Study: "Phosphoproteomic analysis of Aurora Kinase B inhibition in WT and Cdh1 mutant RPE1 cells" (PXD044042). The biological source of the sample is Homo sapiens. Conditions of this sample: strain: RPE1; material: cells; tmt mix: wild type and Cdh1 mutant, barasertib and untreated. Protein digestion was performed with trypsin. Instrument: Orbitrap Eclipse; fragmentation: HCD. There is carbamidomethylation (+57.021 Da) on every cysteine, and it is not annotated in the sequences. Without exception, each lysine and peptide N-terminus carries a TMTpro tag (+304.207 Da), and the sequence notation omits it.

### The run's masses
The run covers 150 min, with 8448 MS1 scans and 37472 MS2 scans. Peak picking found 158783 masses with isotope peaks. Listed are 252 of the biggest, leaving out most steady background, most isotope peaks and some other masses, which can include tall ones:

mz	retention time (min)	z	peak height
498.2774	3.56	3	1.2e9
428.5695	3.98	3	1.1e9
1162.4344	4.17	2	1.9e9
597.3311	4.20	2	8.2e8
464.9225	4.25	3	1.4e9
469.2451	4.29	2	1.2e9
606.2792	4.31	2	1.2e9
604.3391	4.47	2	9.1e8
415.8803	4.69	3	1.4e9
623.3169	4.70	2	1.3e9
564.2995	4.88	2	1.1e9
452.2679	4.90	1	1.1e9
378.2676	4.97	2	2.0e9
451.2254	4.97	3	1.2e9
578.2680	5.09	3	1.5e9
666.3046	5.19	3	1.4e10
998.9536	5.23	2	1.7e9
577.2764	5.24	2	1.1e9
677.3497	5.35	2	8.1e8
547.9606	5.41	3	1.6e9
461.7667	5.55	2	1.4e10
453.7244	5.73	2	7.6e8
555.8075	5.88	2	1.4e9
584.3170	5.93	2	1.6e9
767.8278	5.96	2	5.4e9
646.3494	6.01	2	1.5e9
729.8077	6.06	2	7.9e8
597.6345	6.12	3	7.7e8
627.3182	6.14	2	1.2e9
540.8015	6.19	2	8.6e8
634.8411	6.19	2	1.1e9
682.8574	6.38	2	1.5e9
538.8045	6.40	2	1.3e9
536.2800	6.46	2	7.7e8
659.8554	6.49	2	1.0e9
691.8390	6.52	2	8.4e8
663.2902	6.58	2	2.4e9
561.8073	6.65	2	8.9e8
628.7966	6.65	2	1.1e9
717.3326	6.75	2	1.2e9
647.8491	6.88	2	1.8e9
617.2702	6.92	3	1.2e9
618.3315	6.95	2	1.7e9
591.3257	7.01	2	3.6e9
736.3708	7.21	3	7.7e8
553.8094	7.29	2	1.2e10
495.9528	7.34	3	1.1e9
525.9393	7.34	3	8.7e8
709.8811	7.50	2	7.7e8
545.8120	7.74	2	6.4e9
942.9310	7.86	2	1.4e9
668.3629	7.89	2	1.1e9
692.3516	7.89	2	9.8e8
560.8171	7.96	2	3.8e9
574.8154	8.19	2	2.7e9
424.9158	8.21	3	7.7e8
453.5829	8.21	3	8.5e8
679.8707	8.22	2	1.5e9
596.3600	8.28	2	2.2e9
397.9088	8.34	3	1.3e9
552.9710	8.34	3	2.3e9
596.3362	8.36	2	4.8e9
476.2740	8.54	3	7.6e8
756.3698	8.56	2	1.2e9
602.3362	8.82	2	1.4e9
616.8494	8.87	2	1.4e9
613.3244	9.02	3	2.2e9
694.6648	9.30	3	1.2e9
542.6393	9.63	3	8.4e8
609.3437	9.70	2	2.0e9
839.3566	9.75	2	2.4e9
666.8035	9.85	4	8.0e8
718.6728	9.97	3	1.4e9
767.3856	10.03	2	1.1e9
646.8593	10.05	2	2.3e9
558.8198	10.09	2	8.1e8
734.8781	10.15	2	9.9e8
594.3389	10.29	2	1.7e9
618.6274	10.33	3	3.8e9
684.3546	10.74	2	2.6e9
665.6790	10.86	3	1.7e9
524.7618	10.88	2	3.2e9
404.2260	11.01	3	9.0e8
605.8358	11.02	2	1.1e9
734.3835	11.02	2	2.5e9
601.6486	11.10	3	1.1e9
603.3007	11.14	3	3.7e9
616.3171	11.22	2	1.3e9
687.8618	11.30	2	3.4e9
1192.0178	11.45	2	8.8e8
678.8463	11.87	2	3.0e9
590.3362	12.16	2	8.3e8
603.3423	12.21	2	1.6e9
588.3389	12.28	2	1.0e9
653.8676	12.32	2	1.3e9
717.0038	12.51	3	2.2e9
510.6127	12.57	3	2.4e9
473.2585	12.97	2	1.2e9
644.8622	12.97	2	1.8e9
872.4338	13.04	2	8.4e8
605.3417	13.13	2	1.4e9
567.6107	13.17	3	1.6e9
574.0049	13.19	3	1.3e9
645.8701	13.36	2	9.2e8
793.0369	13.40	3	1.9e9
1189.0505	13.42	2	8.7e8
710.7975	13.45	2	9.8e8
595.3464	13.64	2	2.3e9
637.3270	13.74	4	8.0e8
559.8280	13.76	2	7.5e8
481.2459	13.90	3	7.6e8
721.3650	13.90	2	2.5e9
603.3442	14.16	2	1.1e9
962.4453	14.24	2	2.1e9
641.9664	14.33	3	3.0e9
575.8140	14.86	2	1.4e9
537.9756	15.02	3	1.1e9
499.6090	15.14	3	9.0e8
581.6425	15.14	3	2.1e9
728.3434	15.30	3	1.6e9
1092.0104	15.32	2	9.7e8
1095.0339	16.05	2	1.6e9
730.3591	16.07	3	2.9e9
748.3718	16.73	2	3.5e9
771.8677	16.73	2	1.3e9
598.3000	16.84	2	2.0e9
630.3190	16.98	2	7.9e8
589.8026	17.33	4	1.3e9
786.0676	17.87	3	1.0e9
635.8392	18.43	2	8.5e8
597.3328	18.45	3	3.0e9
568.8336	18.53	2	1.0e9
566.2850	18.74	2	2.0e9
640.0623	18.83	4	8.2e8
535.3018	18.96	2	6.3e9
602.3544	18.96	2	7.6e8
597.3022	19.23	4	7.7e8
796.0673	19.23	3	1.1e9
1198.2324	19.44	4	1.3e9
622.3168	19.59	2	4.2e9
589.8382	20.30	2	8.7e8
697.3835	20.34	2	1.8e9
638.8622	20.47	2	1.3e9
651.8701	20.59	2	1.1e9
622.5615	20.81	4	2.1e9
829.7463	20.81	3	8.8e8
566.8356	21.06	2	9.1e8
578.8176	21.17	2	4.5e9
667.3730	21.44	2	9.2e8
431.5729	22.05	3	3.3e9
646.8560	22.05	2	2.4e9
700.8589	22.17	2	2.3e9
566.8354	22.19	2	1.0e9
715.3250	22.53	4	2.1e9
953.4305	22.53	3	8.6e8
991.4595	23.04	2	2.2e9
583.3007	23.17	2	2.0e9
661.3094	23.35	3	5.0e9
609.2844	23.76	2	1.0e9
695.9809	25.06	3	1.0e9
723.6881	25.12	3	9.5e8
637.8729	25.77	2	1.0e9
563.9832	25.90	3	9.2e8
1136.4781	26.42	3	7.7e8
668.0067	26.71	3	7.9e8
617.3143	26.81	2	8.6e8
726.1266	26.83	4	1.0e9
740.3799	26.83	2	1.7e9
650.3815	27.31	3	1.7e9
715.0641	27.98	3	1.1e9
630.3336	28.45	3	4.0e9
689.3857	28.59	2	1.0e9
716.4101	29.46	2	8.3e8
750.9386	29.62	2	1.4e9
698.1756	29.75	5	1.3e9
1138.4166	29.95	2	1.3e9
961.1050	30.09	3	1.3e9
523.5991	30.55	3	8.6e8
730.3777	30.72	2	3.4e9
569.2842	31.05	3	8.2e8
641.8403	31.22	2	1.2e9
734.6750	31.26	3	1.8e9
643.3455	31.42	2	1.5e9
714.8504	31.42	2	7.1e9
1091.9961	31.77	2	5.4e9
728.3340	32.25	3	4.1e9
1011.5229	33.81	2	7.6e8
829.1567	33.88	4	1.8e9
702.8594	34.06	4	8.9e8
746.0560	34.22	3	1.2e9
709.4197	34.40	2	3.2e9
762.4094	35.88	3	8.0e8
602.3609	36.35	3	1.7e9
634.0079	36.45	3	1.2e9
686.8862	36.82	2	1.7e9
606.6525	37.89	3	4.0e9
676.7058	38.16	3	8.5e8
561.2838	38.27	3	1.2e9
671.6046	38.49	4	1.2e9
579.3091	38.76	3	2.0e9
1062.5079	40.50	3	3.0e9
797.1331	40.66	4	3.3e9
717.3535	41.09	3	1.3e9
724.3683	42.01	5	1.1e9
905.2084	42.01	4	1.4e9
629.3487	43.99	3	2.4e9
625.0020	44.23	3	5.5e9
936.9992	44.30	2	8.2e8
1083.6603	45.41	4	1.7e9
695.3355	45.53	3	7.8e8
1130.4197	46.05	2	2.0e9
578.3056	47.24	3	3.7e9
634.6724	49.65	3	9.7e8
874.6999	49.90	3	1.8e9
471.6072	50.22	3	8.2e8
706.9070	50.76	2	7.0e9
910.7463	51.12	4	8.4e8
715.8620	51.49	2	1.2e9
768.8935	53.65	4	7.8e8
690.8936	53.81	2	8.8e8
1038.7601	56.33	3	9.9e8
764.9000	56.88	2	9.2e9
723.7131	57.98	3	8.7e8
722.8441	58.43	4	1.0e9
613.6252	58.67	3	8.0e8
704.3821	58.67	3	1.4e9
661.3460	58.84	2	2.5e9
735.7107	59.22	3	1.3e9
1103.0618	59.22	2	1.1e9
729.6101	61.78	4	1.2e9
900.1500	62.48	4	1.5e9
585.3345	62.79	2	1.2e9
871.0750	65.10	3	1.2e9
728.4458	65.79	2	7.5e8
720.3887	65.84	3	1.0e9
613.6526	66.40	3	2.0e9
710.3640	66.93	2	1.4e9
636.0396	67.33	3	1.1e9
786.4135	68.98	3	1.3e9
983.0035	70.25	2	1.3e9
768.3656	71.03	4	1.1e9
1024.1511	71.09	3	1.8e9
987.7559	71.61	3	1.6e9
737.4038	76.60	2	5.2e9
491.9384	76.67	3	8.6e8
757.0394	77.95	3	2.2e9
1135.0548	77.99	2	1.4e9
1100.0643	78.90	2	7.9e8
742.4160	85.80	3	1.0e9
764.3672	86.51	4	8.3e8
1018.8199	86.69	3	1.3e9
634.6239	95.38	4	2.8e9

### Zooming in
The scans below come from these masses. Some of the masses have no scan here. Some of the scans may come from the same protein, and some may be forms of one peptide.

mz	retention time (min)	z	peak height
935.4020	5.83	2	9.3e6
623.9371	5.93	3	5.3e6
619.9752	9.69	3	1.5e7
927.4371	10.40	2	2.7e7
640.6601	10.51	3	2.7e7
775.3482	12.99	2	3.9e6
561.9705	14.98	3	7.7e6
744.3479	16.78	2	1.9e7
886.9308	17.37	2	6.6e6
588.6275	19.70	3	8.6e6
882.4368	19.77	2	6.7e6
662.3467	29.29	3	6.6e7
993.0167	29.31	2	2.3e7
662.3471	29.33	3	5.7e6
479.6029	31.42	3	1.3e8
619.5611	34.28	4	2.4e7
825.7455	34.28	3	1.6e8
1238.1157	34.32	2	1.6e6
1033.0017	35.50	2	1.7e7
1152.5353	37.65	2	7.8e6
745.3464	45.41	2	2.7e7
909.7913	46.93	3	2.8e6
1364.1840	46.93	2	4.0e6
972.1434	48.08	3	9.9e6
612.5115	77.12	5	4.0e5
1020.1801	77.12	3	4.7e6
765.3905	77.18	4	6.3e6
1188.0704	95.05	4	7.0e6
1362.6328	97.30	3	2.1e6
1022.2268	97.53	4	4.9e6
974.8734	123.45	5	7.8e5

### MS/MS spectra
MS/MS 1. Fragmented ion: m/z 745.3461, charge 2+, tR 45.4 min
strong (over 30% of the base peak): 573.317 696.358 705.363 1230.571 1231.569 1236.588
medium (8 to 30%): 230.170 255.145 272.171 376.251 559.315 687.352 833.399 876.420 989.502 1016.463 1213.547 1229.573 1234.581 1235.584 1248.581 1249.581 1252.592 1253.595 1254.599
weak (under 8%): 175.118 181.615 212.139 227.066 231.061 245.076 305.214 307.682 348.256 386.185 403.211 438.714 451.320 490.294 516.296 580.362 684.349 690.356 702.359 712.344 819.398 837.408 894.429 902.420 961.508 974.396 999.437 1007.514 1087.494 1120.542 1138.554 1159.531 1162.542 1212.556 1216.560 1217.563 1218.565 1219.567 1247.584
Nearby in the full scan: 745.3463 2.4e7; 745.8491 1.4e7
ID: ANS(ph)MEGLMPR
Conf.: 99%
From: Adenylate cyclase type 6 (ADCY6, O43306)
What each peak is: [(696.358, "parent-H3PO4++"), (573.317, "y5"), (255.145, "y2-NH3"), (272.171, "y2"), (833.399, "y7"), (876.420, "b6-H3PO4"), (989.502, "b7-H3PO4"), (376.251, "b1"), (559.315, "b3-H3PO4"), (1016.463, "y9-H3PO4"), (305.214, "tag ion"), (902.420, "y8-H3PO4"), (175.118, "y1"), (403.211, "y3"), (819.398, "b5-H3PO4"), (386.185, "y3-NH3"), (490.294, "b2"), (1120.542, "b8-H3PO4"), (974.396, "b6"), (690.356, "b4-H3PO4"), (702.359, "y6"), (516.296, "y4"), (348.256, "a1"), (684.349, "y6-H2O")]

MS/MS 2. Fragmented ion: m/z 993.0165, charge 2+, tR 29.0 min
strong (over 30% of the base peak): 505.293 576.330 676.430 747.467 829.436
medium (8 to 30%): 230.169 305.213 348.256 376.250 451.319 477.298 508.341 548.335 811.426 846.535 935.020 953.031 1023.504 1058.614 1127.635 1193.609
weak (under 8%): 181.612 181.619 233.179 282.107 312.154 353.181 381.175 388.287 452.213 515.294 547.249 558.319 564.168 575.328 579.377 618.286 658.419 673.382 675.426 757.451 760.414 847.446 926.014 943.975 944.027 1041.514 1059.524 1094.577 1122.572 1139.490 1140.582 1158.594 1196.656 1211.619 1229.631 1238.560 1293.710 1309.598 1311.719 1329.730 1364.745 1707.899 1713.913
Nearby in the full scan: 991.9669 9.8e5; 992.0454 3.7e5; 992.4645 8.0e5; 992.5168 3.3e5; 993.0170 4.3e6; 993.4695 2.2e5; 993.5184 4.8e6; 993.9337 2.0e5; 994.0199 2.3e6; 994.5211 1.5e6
ID: AEAPSS(ph)PDVAPAGK
Conf.: 99%
From: PHD and RING finger domain-containing protein 1 (PHRF1, Q9P1Y6)
What each peak is: [(676.430, "y4"), (576.330, "b3"), (505.293, "b2"), (747.467, "y5"), (829.436, "b6-H3PO4"), (508.341, "y2"), (1058.614, "y8"), (376.250, "b1"), (846.535, "y6"), (548.335, "a3"), (1127.635, "y9-H3PO4"), (305.213, "tag ion"), (451.319, "y1"), (348.256, "a1"), (477.298, "a2"), (673.382, "b4"), (944.027, "parent-H3PO4++"), (1041.514, "b8-H3PO4"), (760.414, "b5"), (579.377, "y3"), (1211.619, "b10-H3PO4"), (658.419, "y4-H2O"), (1139.490, "b8"), (1140.582, "b9-H3PO4"), (1311.719, "y11-H3PO4"), (564.168, "int. PSS(ph)PD"), (558.319, "b3-H2O"), (1238.560, "b9"), (1309.598, "b10"), (312.154, "int. PDV")]

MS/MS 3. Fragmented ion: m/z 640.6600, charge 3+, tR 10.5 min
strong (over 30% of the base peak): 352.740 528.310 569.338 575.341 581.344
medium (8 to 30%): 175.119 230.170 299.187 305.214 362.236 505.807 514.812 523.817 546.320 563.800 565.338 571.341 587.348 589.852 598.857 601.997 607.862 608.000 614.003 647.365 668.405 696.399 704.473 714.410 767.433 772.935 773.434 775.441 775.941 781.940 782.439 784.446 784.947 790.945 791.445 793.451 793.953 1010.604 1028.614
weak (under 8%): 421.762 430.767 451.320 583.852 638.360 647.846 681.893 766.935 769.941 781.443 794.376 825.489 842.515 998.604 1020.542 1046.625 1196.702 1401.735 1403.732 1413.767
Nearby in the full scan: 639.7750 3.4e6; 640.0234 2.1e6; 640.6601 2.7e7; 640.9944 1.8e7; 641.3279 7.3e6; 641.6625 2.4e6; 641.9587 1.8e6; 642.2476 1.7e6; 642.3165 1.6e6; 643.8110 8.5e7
ID: GPS(ph)PAPASS(ph)PKR
Conf.: 80%
Competing matches: GPS(ph)PAPAS(ph)SPKR - 15%
Positional isomers that this scan does not fully resolve.
From: Splicing factor, arginine/serine-rich 19 (SCAF1, Q9H7N4)
What each peak is (best match): [(528.310, "b3-H3PO4"), (352.740, "y3++"), (362.236, "b1"), (598.857, "y9-H3PO4++"), (514.812, "y7-H3PO4++"), (696.399, "b5-H3PO4"), (608.000, "parent-H3PO4+++"), (175.119, "y1"), (1028.614, "y7-H3PO4"), (704.473, "y3"), (305.214, "tag ion"), (793.451, "b6-H3PO4"), (563.800, "y7++"), (647.846, "y9++"), (430.767, "y5-H3PO4++"), (794.376, "b5"), (1196.702, "y9-H3PO4")]

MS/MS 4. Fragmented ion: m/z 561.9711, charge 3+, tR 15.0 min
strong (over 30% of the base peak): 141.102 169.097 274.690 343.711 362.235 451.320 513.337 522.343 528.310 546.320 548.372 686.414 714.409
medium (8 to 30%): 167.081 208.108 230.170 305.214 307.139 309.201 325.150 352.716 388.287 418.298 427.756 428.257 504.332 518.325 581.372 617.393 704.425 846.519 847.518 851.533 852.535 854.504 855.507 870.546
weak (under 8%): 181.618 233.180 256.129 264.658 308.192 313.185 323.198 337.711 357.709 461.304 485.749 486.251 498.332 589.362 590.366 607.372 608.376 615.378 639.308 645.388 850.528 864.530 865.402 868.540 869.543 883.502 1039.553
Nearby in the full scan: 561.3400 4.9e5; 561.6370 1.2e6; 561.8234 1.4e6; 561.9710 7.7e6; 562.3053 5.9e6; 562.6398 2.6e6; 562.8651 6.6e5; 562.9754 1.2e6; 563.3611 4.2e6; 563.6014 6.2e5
ID: GPSPAPASS(ph)PK
Conf.: 98%
From: Splicing factor, arginine/serine-rich 19 (SCAF1, Q9H7N4)
What each peak is: [(686.414, "a5"), (714.409, "b5"), (546.320, "b3"), (548.372, "y2"), (451.320, "y1"), (528.310, "b3-H2O"), (362.235, "b1"), (141.102, "int. PA-CO"), (169.097, "int. PA"), (274.690, "y2++"), (305.214, "tag ion"), (352.716, "y4-H3PO4++"), (617.393, "y3-H3PO4"), (518.325, "a3"), (704.425, "y4-H3PO4"), (309.201, "y3-H3PO4++"), (486.251, "y6++ isotope"), (256.129, "int. SPA"), (485.749, "y6++")]

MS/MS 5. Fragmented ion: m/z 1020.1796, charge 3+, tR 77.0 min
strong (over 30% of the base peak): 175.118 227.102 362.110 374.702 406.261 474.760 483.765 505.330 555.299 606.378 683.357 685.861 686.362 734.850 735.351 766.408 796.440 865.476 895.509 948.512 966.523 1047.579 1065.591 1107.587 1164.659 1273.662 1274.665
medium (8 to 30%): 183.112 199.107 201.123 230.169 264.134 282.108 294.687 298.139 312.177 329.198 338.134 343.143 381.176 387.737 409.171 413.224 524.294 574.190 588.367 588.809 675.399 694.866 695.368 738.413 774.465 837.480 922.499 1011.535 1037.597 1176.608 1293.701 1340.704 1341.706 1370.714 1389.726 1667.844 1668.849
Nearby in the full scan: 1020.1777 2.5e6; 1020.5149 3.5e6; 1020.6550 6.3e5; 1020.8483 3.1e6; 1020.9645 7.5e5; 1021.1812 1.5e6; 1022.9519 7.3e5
ID: TVTCVTVVEPEAPPS(ph)PDVLQAATHR
Conf.: 99%
From: PHD and RING finger domain-containing protein 1 (PHRF1, Q9P1Y6)
What each peak is: [(766.408, "b4"), (948.512, "b6-H2O"), (966.523, "b6"), (1107.587, "y10"), (606.378, "b3"), (865.476, "b5"), (895.509, "y8"), (505.330, "b2"), (1065.591, "b7"), (227.102, "int. EP"), (406.261, "b1"), (1274.665, "y12-H3PO4 isotope"), (1047.579, "b7-H2O"), (686.362, "y13-H3PO4++ isotope"), (1273.662, "y12-H3PO4"), (796.440, "y7"), (685.861, "y13-H3PO4++"), (1164.659, "b8"), (735.351, "y13++ isotope"), (734.850, "y13++"), (362.110, "int. PPS(ph)"), (683.357, "y6"), (555.299, "y5"), (175.118, "y1"), (1668.849, "y16-H3PO4 isotope"), (1293.701, "b9"), (1370.714, "y13-H3PO4"), (298.139, "int. PEA"), (588.367, "b3-H2O"), (588.809, "y11-H3PO4++"), (1176.608, "y11-H3PO4"), (1667.844, "y16-H3PO4"), (199.107, "int. EP-CO"), (201.123, "int. VT"), (574.190, "int. PPS(ph)PD"), (413.224, "y3"), (837.480, "a5"), (738.413, "a4"), (1037.597, "a7"), (183.112, "int. VT-H2O"), (312.177, "y2")]

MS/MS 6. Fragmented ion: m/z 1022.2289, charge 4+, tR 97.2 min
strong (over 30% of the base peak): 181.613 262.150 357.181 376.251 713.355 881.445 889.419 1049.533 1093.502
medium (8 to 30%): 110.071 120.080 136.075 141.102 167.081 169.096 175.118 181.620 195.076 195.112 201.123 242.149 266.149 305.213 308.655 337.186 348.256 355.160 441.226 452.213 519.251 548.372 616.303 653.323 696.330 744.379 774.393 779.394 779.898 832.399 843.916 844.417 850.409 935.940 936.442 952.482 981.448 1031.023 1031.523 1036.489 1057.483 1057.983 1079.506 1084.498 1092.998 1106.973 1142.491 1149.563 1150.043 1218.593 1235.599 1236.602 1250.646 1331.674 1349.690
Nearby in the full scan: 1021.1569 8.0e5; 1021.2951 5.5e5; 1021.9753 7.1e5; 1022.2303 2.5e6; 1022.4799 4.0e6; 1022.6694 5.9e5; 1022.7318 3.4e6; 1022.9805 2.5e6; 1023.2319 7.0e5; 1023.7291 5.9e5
ID: APEGDDFLSLHAES(ph)DGEGALQVDLGEPAPAPPAADSR
Conf.: 99%
From: Splicing factor, arginine/serine-rich 19 (SCAF1, Q9H7N4)
What each peak is: [(1049.533, "y11"), (262.150, "y2"), (357.181, "y7++"), (713.355, "y7"), (376.251, "b1"), (881.445, "y9"), (889.419, "b6"), (1093.502, "b19-H3PO4++ isotope"), (616.303, "y6"), (169.096, "int. PA"), (1236.602, "b9"), (1057.983, "b18-H3PO4++ isotope"), (141.102, "int. PA-CO"), (1092.998, "b19-H3PO4++"), (266.149, "int. PAP"), (1235.599, "y13"), (1031.523, "y11-H2O"), (242.149, "int. LQ"), (452.213, "int. PPAAD"), (936.442, "b15-H3PO4++ isotope"), (308.655, "y6++"), (1349.690, "b10"), (337.186, "int. PAPA"), (110.071, "Imm-H"), (1036.489, "b7"), (1149.563, "b8"), (696.330, "y7-NH3"), (1057.483, "b18-H3PO4++"), (441.226, "y9++"), (844.417, "b13++ isotope"), (779.898, "b12++ isotope"), (519.251, "y5"), (120.080, "Imm-F"), (305.213, "tag ion"), (935.940, "b15-H3PO4++"), (774.393, "b5"), (348.256, "a1"), (201.123, "int. LS"), (175.118, "y1"), (952.482, "y10"), (195.112, "int. PP"), (843.916, "b13++"), (779.394, "b12++"), (355.160, "int. GEPA"), (1331.674, "b10-H2O"), (1218.593, "b9-H2O")]

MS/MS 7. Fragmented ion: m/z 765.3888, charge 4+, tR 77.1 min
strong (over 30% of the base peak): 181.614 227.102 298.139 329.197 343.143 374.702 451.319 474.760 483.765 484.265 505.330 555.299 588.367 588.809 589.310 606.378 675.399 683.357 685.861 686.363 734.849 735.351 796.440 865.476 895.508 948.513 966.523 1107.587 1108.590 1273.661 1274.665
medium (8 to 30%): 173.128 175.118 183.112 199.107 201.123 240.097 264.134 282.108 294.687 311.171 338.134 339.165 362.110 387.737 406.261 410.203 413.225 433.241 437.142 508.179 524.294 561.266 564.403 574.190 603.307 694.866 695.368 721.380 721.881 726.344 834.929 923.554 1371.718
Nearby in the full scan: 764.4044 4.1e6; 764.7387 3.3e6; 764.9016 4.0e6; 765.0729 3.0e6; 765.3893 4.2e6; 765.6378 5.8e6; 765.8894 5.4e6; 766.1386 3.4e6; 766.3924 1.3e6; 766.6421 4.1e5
Same neutral mass as scan 5, in a different charge state and at about the same time. The peaks in common include scan 5's y1, y3, y5, y6, y7, y8, y10 and y13++.
ID: TVTCVTVVEPEAPPS(ph)PDVLQAATHR
Conf.: 99%
From: PHD and RING finger domain-containing protein 1 (PHRF1, Q9P1Y6)
What each peak is: [(735.351, "y13++ isotope"), (686.363, "y13-H3PO4++ isotope"), (606.378, "b3"), (948.513, "b6-H2O"), (734.849, "y13++"), (685.861, "y13-H3PO4++"), (1108.590, "y10 isotope"), (505.330, "b2"), (1107.587, "y10"), (484.265, "y4"), (1274.665, "y12-H3PO4 isotope"), (589.310, "y11-H3PO4++ isotope"), (555.299, "y5"), (683.357, "y6"), (1273.661, "y12-H3PO4"), (895.508, "y8"), (796.440, "y7"), (588.367, "b3-H2O"), (588.809, "y11-H3PO4++"), (298.139, "int. PEA"), (966.523, "b6"), (865.476, "b5"), (406.261, "b1"), (362.110, "int. PPS(ph)"), (175.118, "y1"), (413.225, "y3"), (574.190, "int. PPS(ph)PD"), (721.380, "y14-H3PO4++")]

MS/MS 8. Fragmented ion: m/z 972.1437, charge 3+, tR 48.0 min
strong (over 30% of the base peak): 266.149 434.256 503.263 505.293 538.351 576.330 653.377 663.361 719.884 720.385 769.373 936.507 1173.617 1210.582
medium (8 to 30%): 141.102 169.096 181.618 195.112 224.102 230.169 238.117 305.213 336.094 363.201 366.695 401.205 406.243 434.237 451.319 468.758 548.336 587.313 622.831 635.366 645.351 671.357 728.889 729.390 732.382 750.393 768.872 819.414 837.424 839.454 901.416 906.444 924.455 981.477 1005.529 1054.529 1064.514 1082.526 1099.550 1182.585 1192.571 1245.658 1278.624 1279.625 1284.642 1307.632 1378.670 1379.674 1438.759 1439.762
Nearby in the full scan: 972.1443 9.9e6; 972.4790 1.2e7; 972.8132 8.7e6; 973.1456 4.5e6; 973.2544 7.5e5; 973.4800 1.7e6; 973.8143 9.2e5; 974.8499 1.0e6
ID: EAASSSSGTQPAPPAPAS(ph)PWDSK
Conf.: 99%
From: Splicing factor, arginine/serine-rich 19 (SCAF1, Q9H7N4)
What each peak is: [(720.385, "y11-H3PO4++ isotope"), (719.884, "y11-H3PO4++"), (503.263, "y6-H3PO4++"), (936.507, "y5"), (538.351, "y2"), (266.149, "int. PAP"), (576.330, "b3"), (1210.582, "b10"), (653.377, "y3"), (505.293, "b2"), (434.256, "b1"), (663.361, "b4"), (1173.617, "y8-H3PO4"), (769.373, "y11++ isotope"), (750.393, "b5"), (1082.526, "b9"), (1005.529, "y6-H3PO4"), (837.424, "b6"), (768.872, "y11++"), (451.319, "y1"), (195.112, "int. PP"), (981.477, "b8"), (1192.571, "b10-H2O"), (169.096, "int. PA"), (1064.514, "b9-H2O"), (839.454, "y4"), (924.455, "b7"), (1439.762, "y11-H3PO4 isotope"), (1379.674, "b12 isotope"), (587.313, "y8-H3PO4++"), (732.382, "b5-H2O"), (141.102, "int. PA-CO"), (305.213, "tag ion"), (819.414, "b6-H2O"), (1378.670, "b12"), (1438.759, "y11-H3PO4"), (1054.529, "a9"), (336.094, "int. PAS(ph)"), (468.758, "y5++"), (1182.585, "a10"), (906.444, "b7-H2O"), (645.351, "b4-H2O"), (434.237, "int. PAPPA"), (635.366, "y3-H2O"), (622.831, "y9-H3PO4++"), (363.201, "int. PAPP"), (671.357, "y10-H3PO4++"), (548.336, "a3"), (1307.632, "b11")]

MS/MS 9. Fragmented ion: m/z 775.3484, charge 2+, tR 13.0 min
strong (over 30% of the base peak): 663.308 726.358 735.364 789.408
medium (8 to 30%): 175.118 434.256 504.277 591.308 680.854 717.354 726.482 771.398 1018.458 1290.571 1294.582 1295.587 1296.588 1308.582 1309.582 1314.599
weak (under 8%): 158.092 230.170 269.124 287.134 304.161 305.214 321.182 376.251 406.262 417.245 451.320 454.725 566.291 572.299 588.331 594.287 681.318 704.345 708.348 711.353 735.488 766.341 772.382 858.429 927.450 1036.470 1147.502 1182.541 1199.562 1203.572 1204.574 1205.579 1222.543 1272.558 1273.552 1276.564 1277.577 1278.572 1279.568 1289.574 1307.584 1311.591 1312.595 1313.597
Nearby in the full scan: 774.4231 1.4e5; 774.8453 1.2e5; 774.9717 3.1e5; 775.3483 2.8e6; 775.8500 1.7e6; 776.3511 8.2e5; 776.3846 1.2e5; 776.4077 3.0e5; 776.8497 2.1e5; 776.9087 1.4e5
ID: ECS(ph)PTSSLER
Conf.: 99%
From: PHD and RING finger domain-containing protein 1 (PHRF1, Q9P1Y6)
What each peak is: [(726.358, "parent-H3PO4++"), (789.408, "y7"), (663.308, "b3-H3PO4"), (175.118, "y1"), (434.256, "b1"), (504.277, "y4"), (1018.458, "y9-H3PO4"), (591.308, "y5"), (771.398, "y7-H2O"), (766.341, "parent-H2O++"), (594.287, "b2"), (858.429, "y8-H3PO4"), (305.214, "tag ion"), (406.262, "a1"), (304.161, "y2"), (287.134, "y2-NH3"), (566.291, "a2"), (772.382, "y7-NH3"), (417.245, "y3"), (158.092, "y1-NH3")]

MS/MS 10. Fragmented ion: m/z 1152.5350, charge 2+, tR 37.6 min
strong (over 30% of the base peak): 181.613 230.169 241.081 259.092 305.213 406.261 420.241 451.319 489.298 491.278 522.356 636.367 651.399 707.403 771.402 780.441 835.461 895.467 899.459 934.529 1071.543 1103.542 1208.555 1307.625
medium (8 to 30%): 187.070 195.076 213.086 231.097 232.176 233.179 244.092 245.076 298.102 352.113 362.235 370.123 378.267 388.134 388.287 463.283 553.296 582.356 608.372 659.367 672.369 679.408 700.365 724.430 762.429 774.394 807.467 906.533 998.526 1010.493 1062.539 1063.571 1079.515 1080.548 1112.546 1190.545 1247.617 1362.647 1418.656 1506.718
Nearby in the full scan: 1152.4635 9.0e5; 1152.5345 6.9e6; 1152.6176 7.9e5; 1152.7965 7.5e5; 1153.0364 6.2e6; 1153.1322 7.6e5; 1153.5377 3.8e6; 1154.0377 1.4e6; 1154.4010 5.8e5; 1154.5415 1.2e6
ID: TM(ox)FAQVES(ph)DDEEAK
Conf.: 99%
From: WD repeat-containing protein 70 (WDR70, Q9NW82)
What each peak is: [(451.319, "y1"), (835.461, "b5-CH4SO"), (522.356, "y2"), (406.261, "b1"), (707.403, "b4-CH4SO"), (1208.555, "y8-H3PO4"), (780.441, "y4"), (636.367, "b3-CH4SO"), (305.213, "tag ion"), (934.529, "b6-CH4SO"), (895.467, "y5"), (489.298, "b2-CH4SO"), (1307.625, "y9-H3PO4"), (899.459, "b5"), (651.399, "y3"), (771.402, "b4"), (1103.542, "parent-H3PO4++"), (553.296, "b2"), (700.365, "b3"), (1079.515, "y7-H3PO4"), (378.267, "a1"), (998.526, "b6"), (762.429, "y4-H2O"), (1063.571, "b7-CH4SO"), (672.369, "a3"), (1010.493, "y6"), (1506.718, "y11-H3PO4")]

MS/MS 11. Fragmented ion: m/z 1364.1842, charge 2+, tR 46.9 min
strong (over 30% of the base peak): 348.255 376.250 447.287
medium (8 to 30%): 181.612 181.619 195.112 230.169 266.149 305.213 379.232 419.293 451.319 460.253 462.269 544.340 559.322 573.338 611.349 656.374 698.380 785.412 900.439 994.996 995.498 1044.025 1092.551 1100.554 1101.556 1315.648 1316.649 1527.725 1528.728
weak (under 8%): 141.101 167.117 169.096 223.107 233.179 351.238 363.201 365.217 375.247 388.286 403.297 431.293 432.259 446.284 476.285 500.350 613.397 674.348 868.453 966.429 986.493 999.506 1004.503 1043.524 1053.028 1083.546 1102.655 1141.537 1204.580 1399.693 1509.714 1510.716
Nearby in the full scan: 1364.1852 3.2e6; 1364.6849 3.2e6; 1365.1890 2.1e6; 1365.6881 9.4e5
ID: AAPPPPALT(ph)PDSQTVDSSCK
Conf.: 99%
From: Splicing factor, arginine/serine-rich 19 (SCAF1, Q9H7N4)
What each peak is: [(447.287, "b2"), (376.250, "b1"), (348.255, "a1"), (785.412, "y4"), (544.340, "b3"), (305.213, "tag ion"), (1528.728, "y11 isotope"), (451.319, "y1"), (419.293, "a2"), (900.439, "y5"), (1044.025, "y17-H3PO4++ isotope"), (1527.725, "y11"), (1316.649, "y9 isotope"), (266.149, "int. APP"), (1315.648, "y9"), (698.380, "y3"), (195.112, "int. PP"), (379.232, "int. PPAL"), (460.253, "int. PPPPA"), (611.349, "y2"), (994.996, "y16-H3PO4++"), (573.338, "int. PPPPAL"), (1100.554, "y7"), (363.201, "int. APPP"), (476.285, "int. PPPAL"), (1043.524, "y17-H3PO4++"), (169.096, "int. AP"), (141.101, "int. AP-CO"), (167.117, "int. PP-CO"), (1510.716, "y11-H2O isotope"), (999.506, "y6"), (1509.714, "y11-H2O"), (1102.655, "b9-H3PO4")]

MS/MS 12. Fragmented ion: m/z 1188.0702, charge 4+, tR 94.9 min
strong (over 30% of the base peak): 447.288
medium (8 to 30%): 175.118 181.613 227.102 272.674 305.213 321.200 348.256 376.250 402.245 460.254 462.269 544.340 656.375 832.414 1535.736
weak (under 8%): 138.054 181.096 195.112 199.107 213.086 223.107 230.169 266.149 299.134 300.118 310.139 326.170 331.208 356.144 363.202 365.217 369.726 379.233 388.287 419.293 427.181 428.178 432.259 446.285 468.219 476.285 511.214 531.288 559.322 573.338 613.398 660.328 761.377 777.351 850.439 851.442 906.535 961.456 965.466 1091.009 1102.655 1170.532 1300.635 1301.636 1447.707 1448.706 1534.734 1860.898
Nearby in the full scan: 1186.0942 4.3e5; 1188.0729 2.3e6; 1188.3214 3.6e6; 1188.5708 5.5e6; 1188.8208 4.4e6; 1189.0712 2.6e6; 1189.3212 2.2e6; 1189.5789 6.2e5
ID: AAPPPPALT(ph)PDSQTVDSSCKT(ph)PEVSFLPEEATEEAGVR
Conf.: 25%
Competing matches: AAPPPPALT(ph)PDS(ph)QTVDSSCKTPEVSFLPEEATEEAGVR - 10%; AAPPPPALT(ph)PDSQTVDS(ph)SCKTPEVSFLPEEATEEAGVR - 10%; AAPPPPALT(ph)PDSQTVDSS(ph)CKTPEVSFLPEEATEEAGVR - 10%
Positional isomers that this scan does not fully resolve.
From: Splicing factor, arginine/serine-rich 19 (SCAF1, Q9H7N4), if the peptide is right
What each peak is (best match): [(447.288, "b2"), (376.250, "b1"), (544.340, "b3"), (460.254, "int. PPPPA"), (227.102, "int. PE"), (402.245, "y4"), (305.213, "tag ion"), (832.414, "y8"), (1535.736, "y14 isotope"), (175.118, "y1"), (348.256, "a1"), (1301.636, "y12 isotope"), (531.288, "y5"), (961.456, "y9"), (573.338, "int. PPPPAL"), (266.149, "y5++"), (906.535, "b7"), (1300.635, "y12"), (213.086, "int. PD"), (1102.655, "b9-H3PO4"), (1534.734, "y14"), (761.377, "y7"), (199.107, "int. PE-CO"), (356.144, "int. PEE"), (419.293, "a2"), (195.112, "int. PP"), (363.202, "int. APPP"), (331.208, "y3"), (428.178, "int. PDSQ"), (379.233, "int. PPAL"), (427.181, "int. PEEA"), (300.118, "int. PDS"), (476.285, "int. PPPAL"), (326.170, "int. PEV"), (660.328, "y6"), (1170.532, "y11-NH3"), (1447.707, "y13")]

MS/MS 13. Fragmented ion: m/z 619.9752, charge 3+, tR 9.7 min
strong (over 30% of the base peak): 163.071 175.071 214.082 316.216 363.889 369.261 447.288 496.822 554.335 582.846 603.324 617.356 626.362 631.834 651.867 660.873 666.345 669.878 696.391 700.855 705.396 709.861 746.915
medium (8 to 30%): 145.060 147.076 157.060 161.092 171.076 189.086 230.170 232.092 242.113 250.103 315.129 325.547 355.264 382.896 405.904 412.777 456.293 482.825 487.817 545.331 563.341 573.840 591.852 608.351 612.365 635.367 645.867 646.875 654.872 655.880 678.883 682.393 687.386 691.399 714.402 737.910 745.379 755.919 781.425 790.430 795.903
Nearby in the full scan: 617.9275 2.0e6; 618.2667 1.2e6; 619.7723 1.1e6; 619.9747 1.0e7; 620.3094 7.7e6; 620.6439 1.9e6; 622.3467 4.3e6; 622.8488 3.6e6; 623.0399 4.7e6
ID: not identified

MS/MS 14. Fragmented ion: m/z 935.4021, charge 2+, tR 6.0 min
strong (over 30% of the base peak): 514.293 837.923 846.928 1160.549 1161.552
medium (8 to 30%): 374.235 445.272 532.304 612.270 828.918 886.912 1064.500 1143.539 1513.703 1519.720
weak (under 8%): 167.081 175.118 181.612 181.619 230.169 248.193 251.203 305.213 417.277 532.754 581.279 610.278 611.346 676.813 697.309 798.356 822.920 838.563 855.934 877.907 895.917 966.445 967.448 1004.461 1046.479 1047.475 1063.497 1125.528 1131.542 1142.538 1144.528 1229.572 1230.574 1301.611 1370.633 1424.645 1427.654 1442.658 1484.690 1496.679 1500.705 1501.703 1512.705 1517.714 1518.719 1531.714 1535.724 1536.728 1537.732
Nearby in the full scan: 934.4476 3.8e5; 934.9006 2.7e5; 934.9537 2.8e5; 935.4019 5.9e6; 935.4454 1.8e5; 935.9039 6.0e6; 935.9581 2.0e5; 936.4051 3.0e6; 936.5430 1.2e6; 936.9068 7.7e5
ID: S(ph)AS(ph)PPPATSSSSSSR
Conf.: 99%
From: Splicing factor, arginine/serine-rich 19 (SCAF1, Q9H7N4)
What each peak is: [(1160.549, "y12"), (612.270, "b3-H3PO4"), (445.272, "b2-H3PO4"), (1063.497, "y11"), (305.213, "tag ion"), (1142.538, "y12-H2O"), (966.445, "y10"), (175.118, "y1"), (610.278, "y6"), (1047.475, "y11-NH3 isotope"), (697.309, "y7"), (1046.479, "y11-NH3"), (798.356, "y8"), (1229.572, "y13-H3PO4")]

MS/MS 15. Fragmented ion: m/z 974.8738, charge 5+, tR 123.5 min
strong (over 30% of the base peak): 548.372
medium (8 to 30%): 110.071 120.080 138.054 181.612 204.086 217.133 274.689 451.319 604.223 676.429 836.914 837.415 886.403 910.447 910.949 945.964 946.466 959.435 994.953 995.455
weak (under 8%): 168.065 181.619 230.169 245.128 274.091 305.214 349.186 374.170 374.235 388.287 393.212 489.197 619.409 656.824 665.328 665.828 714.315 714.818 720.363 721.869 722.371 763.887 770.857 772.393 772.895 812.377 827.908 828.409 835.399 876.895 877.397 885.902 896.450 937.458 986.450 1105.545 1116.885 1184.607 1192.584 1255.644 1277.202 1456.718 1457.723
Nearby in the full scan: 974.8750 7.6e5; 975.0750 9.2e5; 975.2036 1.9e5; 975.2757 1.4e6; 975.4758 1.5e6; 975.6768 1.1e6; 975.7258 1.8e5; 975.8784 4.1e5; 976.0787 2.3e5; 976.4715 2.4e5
ID: SNTQGPAYS(ph)HLTEFAPPPTPMVDHLVASNPFEDDFGAPK
Conf.: 35%
Competing matches: S(ph)NTQGPAYSHLTEFAPPPTPMVDHLVASNPFEDDFGAPK - 35%; SNT(ph)QGPAYSHLTEFAPPPTPMVDHLVASNPFEDDFGAPK - 20%
Positional isomers that this scan does not fully resolve.
From: Pygopus homolog 2 (PYGO2, Q9BRQ0)
What each peak is (best match): [(548.372, "y2"), (451.319, "y1"), (995.455, "b15++ isotope"), (946.466, "b15-H3PO4++ isotope"), (120.080, "Imm-F"), (274.689, "y2++"), (676.429, "y4"), (945.964, "b15-H3PO4++"), (837.415, "b13-H3PO4++ isotope"), (910.949, "b14-H3PO4++ isotope"), (836.914, "b13-H3PO4++"), (959.435, "b14++"), (886.403, "b13++ isotope"), (994.953, "b15++"), (604.223, "int. PFEDD"), (910.447, "b14-H3PO4++"), (217.133, "int. PF-CO"), (110.071, "Imm-H"), (885.902, "b13++"), (772.895, "b12-H3PO4++ isotope"), (772.393, "b12-H3PO4++"), (722.371, "b11-H3PO4++ isotope"), (305.214, "tag ion"), (393.212, "int. PPPT"), (245.128, "int. PF"), (489.197, "int. PFED"), (665.828, "y9++ isotope"), (721.869, "b11-H3PO4++"), (619.409, "y3"), (665.328, "y9++"), (714.818, "b10++ isotope"), (877.397, "b13-NH3++"), (770.857, "b11++"), (986.450, "b15-NH3++"), (374.170, "int. PFE"), (714.315, "b10++"), (1192.584, "b9-H3PO4"), (656.824, "y9-NH3++"), (812.377, "b12-H2O++"), (876.895, "b13-H2O++")]

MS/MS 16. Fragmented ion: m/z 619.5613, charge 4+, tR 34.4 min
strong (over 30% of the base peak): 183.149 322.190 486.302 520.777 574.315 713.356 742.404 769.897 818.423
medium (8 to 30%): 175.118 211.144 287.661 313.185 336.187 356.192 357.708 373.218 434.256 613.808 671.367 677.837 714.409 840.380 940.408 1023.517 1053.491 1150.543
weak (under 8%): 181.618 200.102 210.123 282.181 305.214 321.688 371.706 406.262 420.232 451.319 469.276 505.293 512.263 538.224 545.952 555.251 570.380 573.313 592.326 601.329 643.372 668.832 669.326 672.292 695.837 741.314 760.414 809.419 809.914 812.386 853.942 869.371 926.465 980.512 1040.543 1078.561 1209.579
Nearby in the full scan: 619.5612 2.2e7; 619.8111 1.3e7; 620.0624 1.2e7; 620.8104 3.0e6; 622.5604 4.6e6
ID: EAS(ph)PAPLAQGEPGREDLPTR
Conf.: 99%
From: PHD and RING finger domain-containing protein 1 (PHRF1, Q9P1Y6)
What each peak is: [(574.315, "b3-H3PO4"), (818.423, "y15++"), (713.356, "y13++"), (486.302, "y4"), (769.897, "y14++"), (520.777, "y9++"), (183.149, "int. PL-CO"), (742.404, "b5-H3PO4"), (434.256, "b1"), (613.808, "y11++"), (677.837, "y12++"), (211.144, "int. PL"), (1023.517, "y9-NH3"), (175.118, "y1"), (671.367, "b4-H3PO4"), (313.185, "int. LAQ"), (840.380, "b5"), (373.218, "y3"), (356.192, "y3-NH3"), (282.181, "int. APL"), (505.293, "b2"), (669.326, "y12-NH3++"), (555.251, "int. PGRED"), (545.952, "y15+++"), (1209.579, "y11-NH3"), (305.214, "tag ion"), (812.386, "a5"), (512.263, "y9-NH3++"), (668.832, "y12-H2O++"), (809.914, "y15-NH3++"), (601.329, "y5"), (200.102, "int. AQ"), (406.262, "a1"), (809.419, "y15-H2O++"), (672.292, "b3"), (853.942, "y16++"), (1040.543, "y9"), (926.465, "y8-NH3"), (469.276, "y4-NH3")]

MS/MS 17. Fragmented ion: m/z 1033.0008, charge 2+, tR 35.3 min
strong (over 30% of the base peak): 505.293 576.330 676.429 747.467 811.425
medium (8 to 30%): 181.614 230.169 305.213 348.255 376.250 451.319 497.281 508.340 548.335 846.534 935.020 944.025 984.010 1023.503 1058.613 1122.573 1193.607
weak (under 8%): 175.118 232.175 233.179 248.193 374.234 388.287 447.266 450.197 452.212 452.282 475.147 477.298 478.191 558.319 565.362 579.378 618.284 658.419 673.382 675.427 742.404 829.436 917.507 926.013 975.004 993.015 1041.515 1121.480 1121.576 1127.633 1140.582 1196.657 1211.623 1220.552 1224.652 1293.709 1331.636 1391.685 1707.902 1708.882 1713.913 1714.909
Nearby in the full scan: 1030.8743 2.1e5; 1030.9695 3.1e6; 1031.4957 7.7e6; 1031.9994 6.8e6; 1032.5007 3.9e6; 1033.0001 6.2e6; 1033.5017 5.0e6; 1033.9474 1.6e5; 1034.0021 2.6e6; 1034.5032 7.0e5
Compared with scan 2, the neutral mass is about 79.97 Da heavier. Shared peaks include scan 2's b4, y1, y2, y3, y4, y5, y6 and y8.
ID: AEAPS(ph)S(ph)PDVAPAGK
Conf.: 99%
From: PHD and RING finger domain-containing protein 1 (PHRF1, Q9P1Y6)
What each peak is: [(676.429, "y4"), (576.330, "b3"), (505.293, "b2"), (747.467, "y5"), (376.250, "b1"), (508.340, "y2"), (1058.613, "y8"), (984.010, "parent-H3PO4++"), (305.213, "tag ion"), (451.319, "y1"), (548.335, "a3"), (846.534, "y6"), (348.255, "a1"), (742.404, "b5-H3PO4"), (477.298, "a2"), (1127.633, "y9-H3PO4"), (579.378, "y3"), (658.419, "y4-H2O"), (1121.480, "b8-H3PO4"), (673.382, "b4"), (558.319, "b3-H2O"), (1220.552, "b9-H3PO4"), (1391.685, "y11-H3PO4")]

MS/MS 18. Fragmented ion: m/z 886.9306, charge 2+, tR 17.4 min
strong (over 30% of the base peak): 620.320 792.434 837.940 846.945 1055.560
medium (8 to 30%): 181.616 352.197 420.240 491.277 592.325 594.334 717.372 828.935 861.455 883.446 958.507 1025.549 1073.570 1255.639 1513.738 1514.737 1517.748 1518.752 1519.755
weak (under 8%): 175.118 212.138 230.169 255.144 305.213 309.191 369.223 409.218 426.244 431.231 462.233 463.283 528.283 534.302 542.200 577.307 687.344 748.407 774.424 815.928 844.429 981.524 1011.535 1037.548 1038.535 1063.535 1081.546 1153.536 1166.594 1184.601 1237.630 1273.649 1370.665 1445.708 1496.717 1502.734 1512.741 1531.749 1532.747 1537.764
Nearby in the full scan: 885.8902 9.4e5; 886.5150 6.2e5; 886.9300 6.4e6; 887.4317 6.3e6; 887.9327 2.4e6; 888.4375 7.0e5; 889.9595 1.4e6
ID: DAEPPS(ph)PTPAGPPR
Conf.: 99%
From: Adenylate cyclase type 6 (ADCY6, O43306)
What each peak is: [(837.940, "parent-H3PO4++"), (620.320, "b3"), (792.434, "y8"), (1055.560, "y11-H3PO4"), (420.240, "b1"), (1255.639, "y13-H3PO4"), (594.334, "y6"), (491.277, "b2"), (592.325, "a3"), (883.446, "b6-H3PO4"), (352.197, "y3-NH3"), (861.455, "y9-H3PO4"), (958.507, "y10-H3PO4"), (717.372, "b4"), (426.244, "y4"), (369.223, "y3"), (1184.601, "y12-H3PO4"), (577.307, "y6-NH3"), (409.218, "y4-NH3"), (431.231, "y9-H3PO4++"), (1153.536, "y11"), (774.424, "y8-H2O"), (528.283, "y11-H3PO4++"), (463.283, "a2"), (305.213, "tag ion"), (255.144, "y2-NH3"), (175.118, "y1"), (1081.546, "b8-H3PO4")]

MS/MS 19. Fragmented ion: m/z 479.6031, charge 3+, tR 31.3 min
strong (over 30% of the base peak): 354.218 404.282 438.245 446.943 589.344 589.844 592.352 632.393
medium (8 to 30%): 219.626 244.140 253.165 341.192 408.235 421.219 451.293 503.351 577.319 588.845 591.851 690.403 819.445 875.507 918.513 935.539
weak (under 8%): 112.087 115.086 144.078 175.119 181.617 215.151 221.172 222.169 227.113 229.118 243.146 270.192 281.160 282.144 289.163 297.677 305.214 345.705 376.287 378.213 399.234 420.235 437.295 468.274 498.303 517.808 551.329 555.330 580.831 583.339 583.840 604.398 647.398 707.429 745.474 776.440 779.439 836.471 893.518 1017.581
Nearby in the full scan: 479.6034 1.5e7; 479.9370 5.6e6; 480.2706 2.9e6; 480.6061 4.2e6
ID: VVELRPPS(ph)R
Conf.: 99%
From: PHD and RING finger domain-containing protein 1 (PHRF1, Q9P1Y6)
What each peak is: [(446.943, "parent-H3PO4+++"), (354.218, "y6-H3PO4++"), (438.245, "y4-H3PO4"), (632.393, "b3"), (404.282, "b1"), (503.351, "b2"), (244.140, "y2-H3PO4"), (219.626, "y4-H3PO4++"), (935.539, "y8-H3PO4"), (451.293, "b5++"), (341.192, "y3-H3PO4"), (376.287, "a1"), (270.192, "int. LR"), (468.274, "y8-H3PO4++"), (836.471, "y7-H3PO4"), (175.119, "y1"), (305.214, "tag ion"), (707.429, "y6-H3PO4"), (604.398, "a3"), (498.303, "int. VELR"), (229.118, "int. VE"), (112.087, "Imm-R-NH3"), (297.677, "y5-H3PO4++"), (745.474, "b4"), (399.234, "int. ELR")]

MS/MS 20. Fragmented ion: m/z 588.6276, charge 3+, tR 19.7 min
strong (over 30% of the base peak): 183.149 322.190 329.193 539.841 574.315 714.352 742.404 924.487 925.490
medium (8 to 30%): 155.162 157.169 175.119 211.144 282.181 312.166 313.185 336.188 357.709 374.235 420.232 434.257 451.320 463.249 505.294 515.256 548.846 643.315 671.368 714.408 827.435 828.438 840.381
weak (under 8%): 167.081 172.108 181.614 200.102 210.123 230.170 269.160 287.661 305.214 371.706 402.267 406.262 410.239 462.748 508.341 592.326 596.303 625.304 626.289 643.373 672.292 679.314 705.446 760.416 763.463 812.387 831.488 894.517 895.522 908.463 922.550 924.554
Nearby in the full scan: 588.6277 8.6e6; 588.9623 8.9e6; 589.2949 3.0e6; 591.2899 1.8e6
Against scan 16, the neutral mass is about 711.36 Da lighter. Shared peaks include scan 16's b1, b2, b3, b5 and y1. Moved by the same mass, divided by the ion's charge: scan 16's y9 to 329.193 (y3 here), y15++ to 462.748 (y9++ here).
ID: EAS(ph)PAPLAQGEPGR
Conf.: 99%
From: PHD and RING finger domain-containing protein 1 (PHRF1, Q9P1Y6)
What each peak is: [(574.315, "b3-H3PO4"), (714.352, "y7"), (329.193, "y3"), (183.149, "int. PL-CO"), (924.487, "y9"), (742.404, "b5-H3PO4"), (515.256, "y5"), (434.257, "b1"), (312.166, "y3-NH3"), (211.144, "int. PL"), (643.315, "y6"), (827.435, "y8"), (840.381, "b5"), (671.368, "b4-H3PO4"), (282.181, "int. APL"), (175.119, "y1"), (313.185, "int. LAQ"), (505.294, "b2"), (463.249, "y9++ isotope"), (462.748, "y9++"), (626.289, "y6-NH3"), (812.387, "a5"), (305.214, "tag ion"), (172.108, "int. AQ-CO"), (406.262, "a1"), (410.239, "int. PLAQ"), (200.102, "int. AQ"), (625.304, "y6-H2O"), (596.303, "int. PLAQGE"), (672.292, "b3")]

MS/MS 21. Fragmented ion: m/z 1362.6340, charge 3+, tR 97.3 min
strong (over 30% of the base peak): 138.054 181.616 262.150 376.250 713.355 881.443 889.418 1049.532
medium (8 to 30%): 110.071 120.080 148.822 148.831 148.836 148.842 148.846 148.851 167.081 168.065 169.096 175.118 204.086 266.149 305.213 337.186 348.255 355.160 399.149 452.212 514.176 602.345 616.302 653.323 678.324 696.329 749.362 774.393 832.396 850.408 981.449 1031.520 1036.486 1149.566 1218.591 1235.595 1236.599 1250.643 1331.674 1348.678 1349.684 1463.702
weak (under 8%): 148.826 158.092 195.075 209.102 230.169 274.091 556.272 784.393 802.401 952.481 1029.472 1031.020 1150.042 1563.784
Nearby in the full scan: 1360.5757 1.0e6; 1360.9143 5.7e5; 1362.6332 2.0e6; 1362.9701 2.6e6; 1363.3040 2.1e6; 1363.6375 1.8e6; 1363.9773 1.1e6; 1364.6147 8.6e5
The same neutral mass as scan 6, in a different charge state and at about the same time. Recurring here: that scan's y1, y2, y6, y7, y9, y10, y11 and y13.
ID: APEGDDFLSLHAES(ph)DGEGALQVDLGEPAPAPPAADSR
Conf.: 98%
From: Splicing factor, arginine/serine-rich 19 (SCAF1, Q9H7N4)
What each peak is: [(262.150, "y2"), (376.250, "b1"), (1049.532, "y11"), (713.355, "y7"), (881.443, "y9"), (889.418, "b6"), (348.255, "a1"), (1349.684, "b10"), (110.071, "Imm-H"), (1236.599, "b9"), (696.329, "y7-NH3"), (1348.678, "y14"), (452.212, "int. PPAAD"), (1235.595, "y13"), (175.118, "y1"), (305.213, "tag ion"), (1149.566, "b8"), (616.302, "y6"), (1218.591, "b9-H2O"), (1036.486, "b7"), (120.080, "Imm-F"), (774.393, "b5"), (169.096, "int. PA"), (337.186, "int. PAPA"), (1331.674, "b10-H2O"), (266.149, "int. PAP"), (514.176, "int. PEGDD"), (399.149, "int. PEGD"), (602.345, "b3"), (1031.520, "y11-H2O"), (1463.702, "y15"), (355.160, "int. GEPA"), (209.102, "int. HA"), (784.393, "y8"), (158.092, "y1-NH3"), (952.481, "y10"), (1031.020, "y21++")]

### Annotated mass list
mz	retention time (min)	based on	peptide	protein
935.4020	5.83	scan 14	S(ph)AS(ph)PPPATSSSSSSR	SCAF1
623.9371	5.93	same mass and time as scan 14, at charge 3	S(ph)AS(ph)PPPATSSSSSSR	SCAF1
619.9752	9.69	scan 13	not assigned	-
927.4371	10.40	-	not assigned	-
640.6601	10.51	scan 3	GPS(ph)PAPASS(ph)PKR (site uncertain)	SCAF1
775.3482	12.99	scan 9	ECS(ph)PTSSLER	PHRF1
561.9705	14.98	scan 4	GPSPAPASS(ph)PK	SCAF1
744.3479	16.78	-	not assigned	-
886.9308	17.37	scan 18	DAEPPS(ph)PTPAGPPR	ADCY6
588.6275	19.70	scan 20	EAS(ph)PAPLAQGEPGR	PHRF1
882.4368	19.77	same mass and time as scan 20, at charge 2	EAS(ph)PAPLAQGEPGR	PHRF1
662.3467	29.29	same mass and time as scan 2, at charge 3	AEAPSS(ph)PDVAPAGK	PHRF1
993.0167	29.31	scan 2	AEAPSS(ph)PDVAPAGK	PHRF1
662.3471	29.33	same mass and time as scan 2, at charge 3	AEAPSS(ph)PDVAPAGK	PHRF1
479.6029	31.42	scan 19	VVELRPPS(ph)R	PHRF1
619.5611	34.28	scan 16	EAS(ph)PAPLAQGEPGREDLPTR	PHRF1
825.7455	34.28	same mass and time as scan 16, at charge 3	EAS(ph)PAPLAQGEPGREDLPTR	PHRF1
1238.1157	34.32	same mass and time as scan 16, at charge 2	EAS(ph)PAPLAQGEPGREDLPTR	PHRF1
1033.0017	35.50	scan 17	AEAPS(ph)S(ph)PDVAPAGK	PHRF1
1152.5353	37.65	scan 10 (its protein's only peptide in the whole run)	TM(ox)FAQVES(ph)DDEEAK	WDR70 (rests on one peptide)
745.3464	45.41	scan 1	ANS(ph)MEGLMPR	ADCY6
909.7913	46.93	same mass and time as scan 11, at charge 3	AAPPPPALT(ph)PDSQTVDSSCK	SCAF1
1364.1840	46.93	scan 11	AAPPPPALT(ph)PDSQTVDSSCK	SCAF1
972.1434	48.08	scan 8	EAASSSSGTQPAPPAPAS(ph)PWDSK	SCAF1
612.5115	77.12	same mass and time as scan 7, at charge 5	TVTCVTVVEPEAPPS(ph)PDVLQAATHR	PHRF1
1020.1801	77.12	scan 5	TVTCVTVVEPEAPPS(ph)PDVLQAATHR	PHRF1
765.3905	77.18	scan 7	TVTCVTVVEPEAPPS(ph)PDVLQAATHR	PHRF1
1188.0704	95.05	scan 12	AAPPPPALT(ph)PDSQTVDSSCKT(ph)PEVSFLPEEATEEAGVR (only a guess)	SCAF1, if the peptide is right
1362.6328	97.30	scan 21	APEGDDFLSLHAES(ph)DGEGALQVDLGEPAPAPPAADSR	SCAF1
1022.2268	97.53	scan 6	APEGDDFLSLHAES(ph)DGEGALQVDLGEPAPAPPAADSR	SCAF1
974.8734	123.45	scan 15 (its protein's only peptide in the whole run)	SNTQGPAYS(ph)HLTEFAPPPTPMVDHLVASNPFEDDFGAPK (site uncertain)	PYGO2 (rests on one peptide)

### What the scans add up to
- Scans 1 and 18: 2 peptides of Adenylate cyclase type 6 (ADCY6, O43306). These scans cover residues 49-62 and 574-583 of its 1168 residues.
- Scans 2, 5, 7, 9, 16, 17, 19 and 20: 6 peptides of PHD and RING finger domain-containing protein 1 (PHRF1, Q9P1Y6). These scans cover residues 959-992, 1122-1131, 1200-1219 and 1355-1368 of its 1649 residues.
- Scans 3, 4, 6, 8, 11, 14 and 21: 6 peptides of Splicing factor, arginine/serine-rich 19 (SCAF1, Q9H7N4). These scans cover residues 440-476, 531-553, 612-626, 717-728 and 981-1000 of its 1312 residues. Scan 12 may belong here too.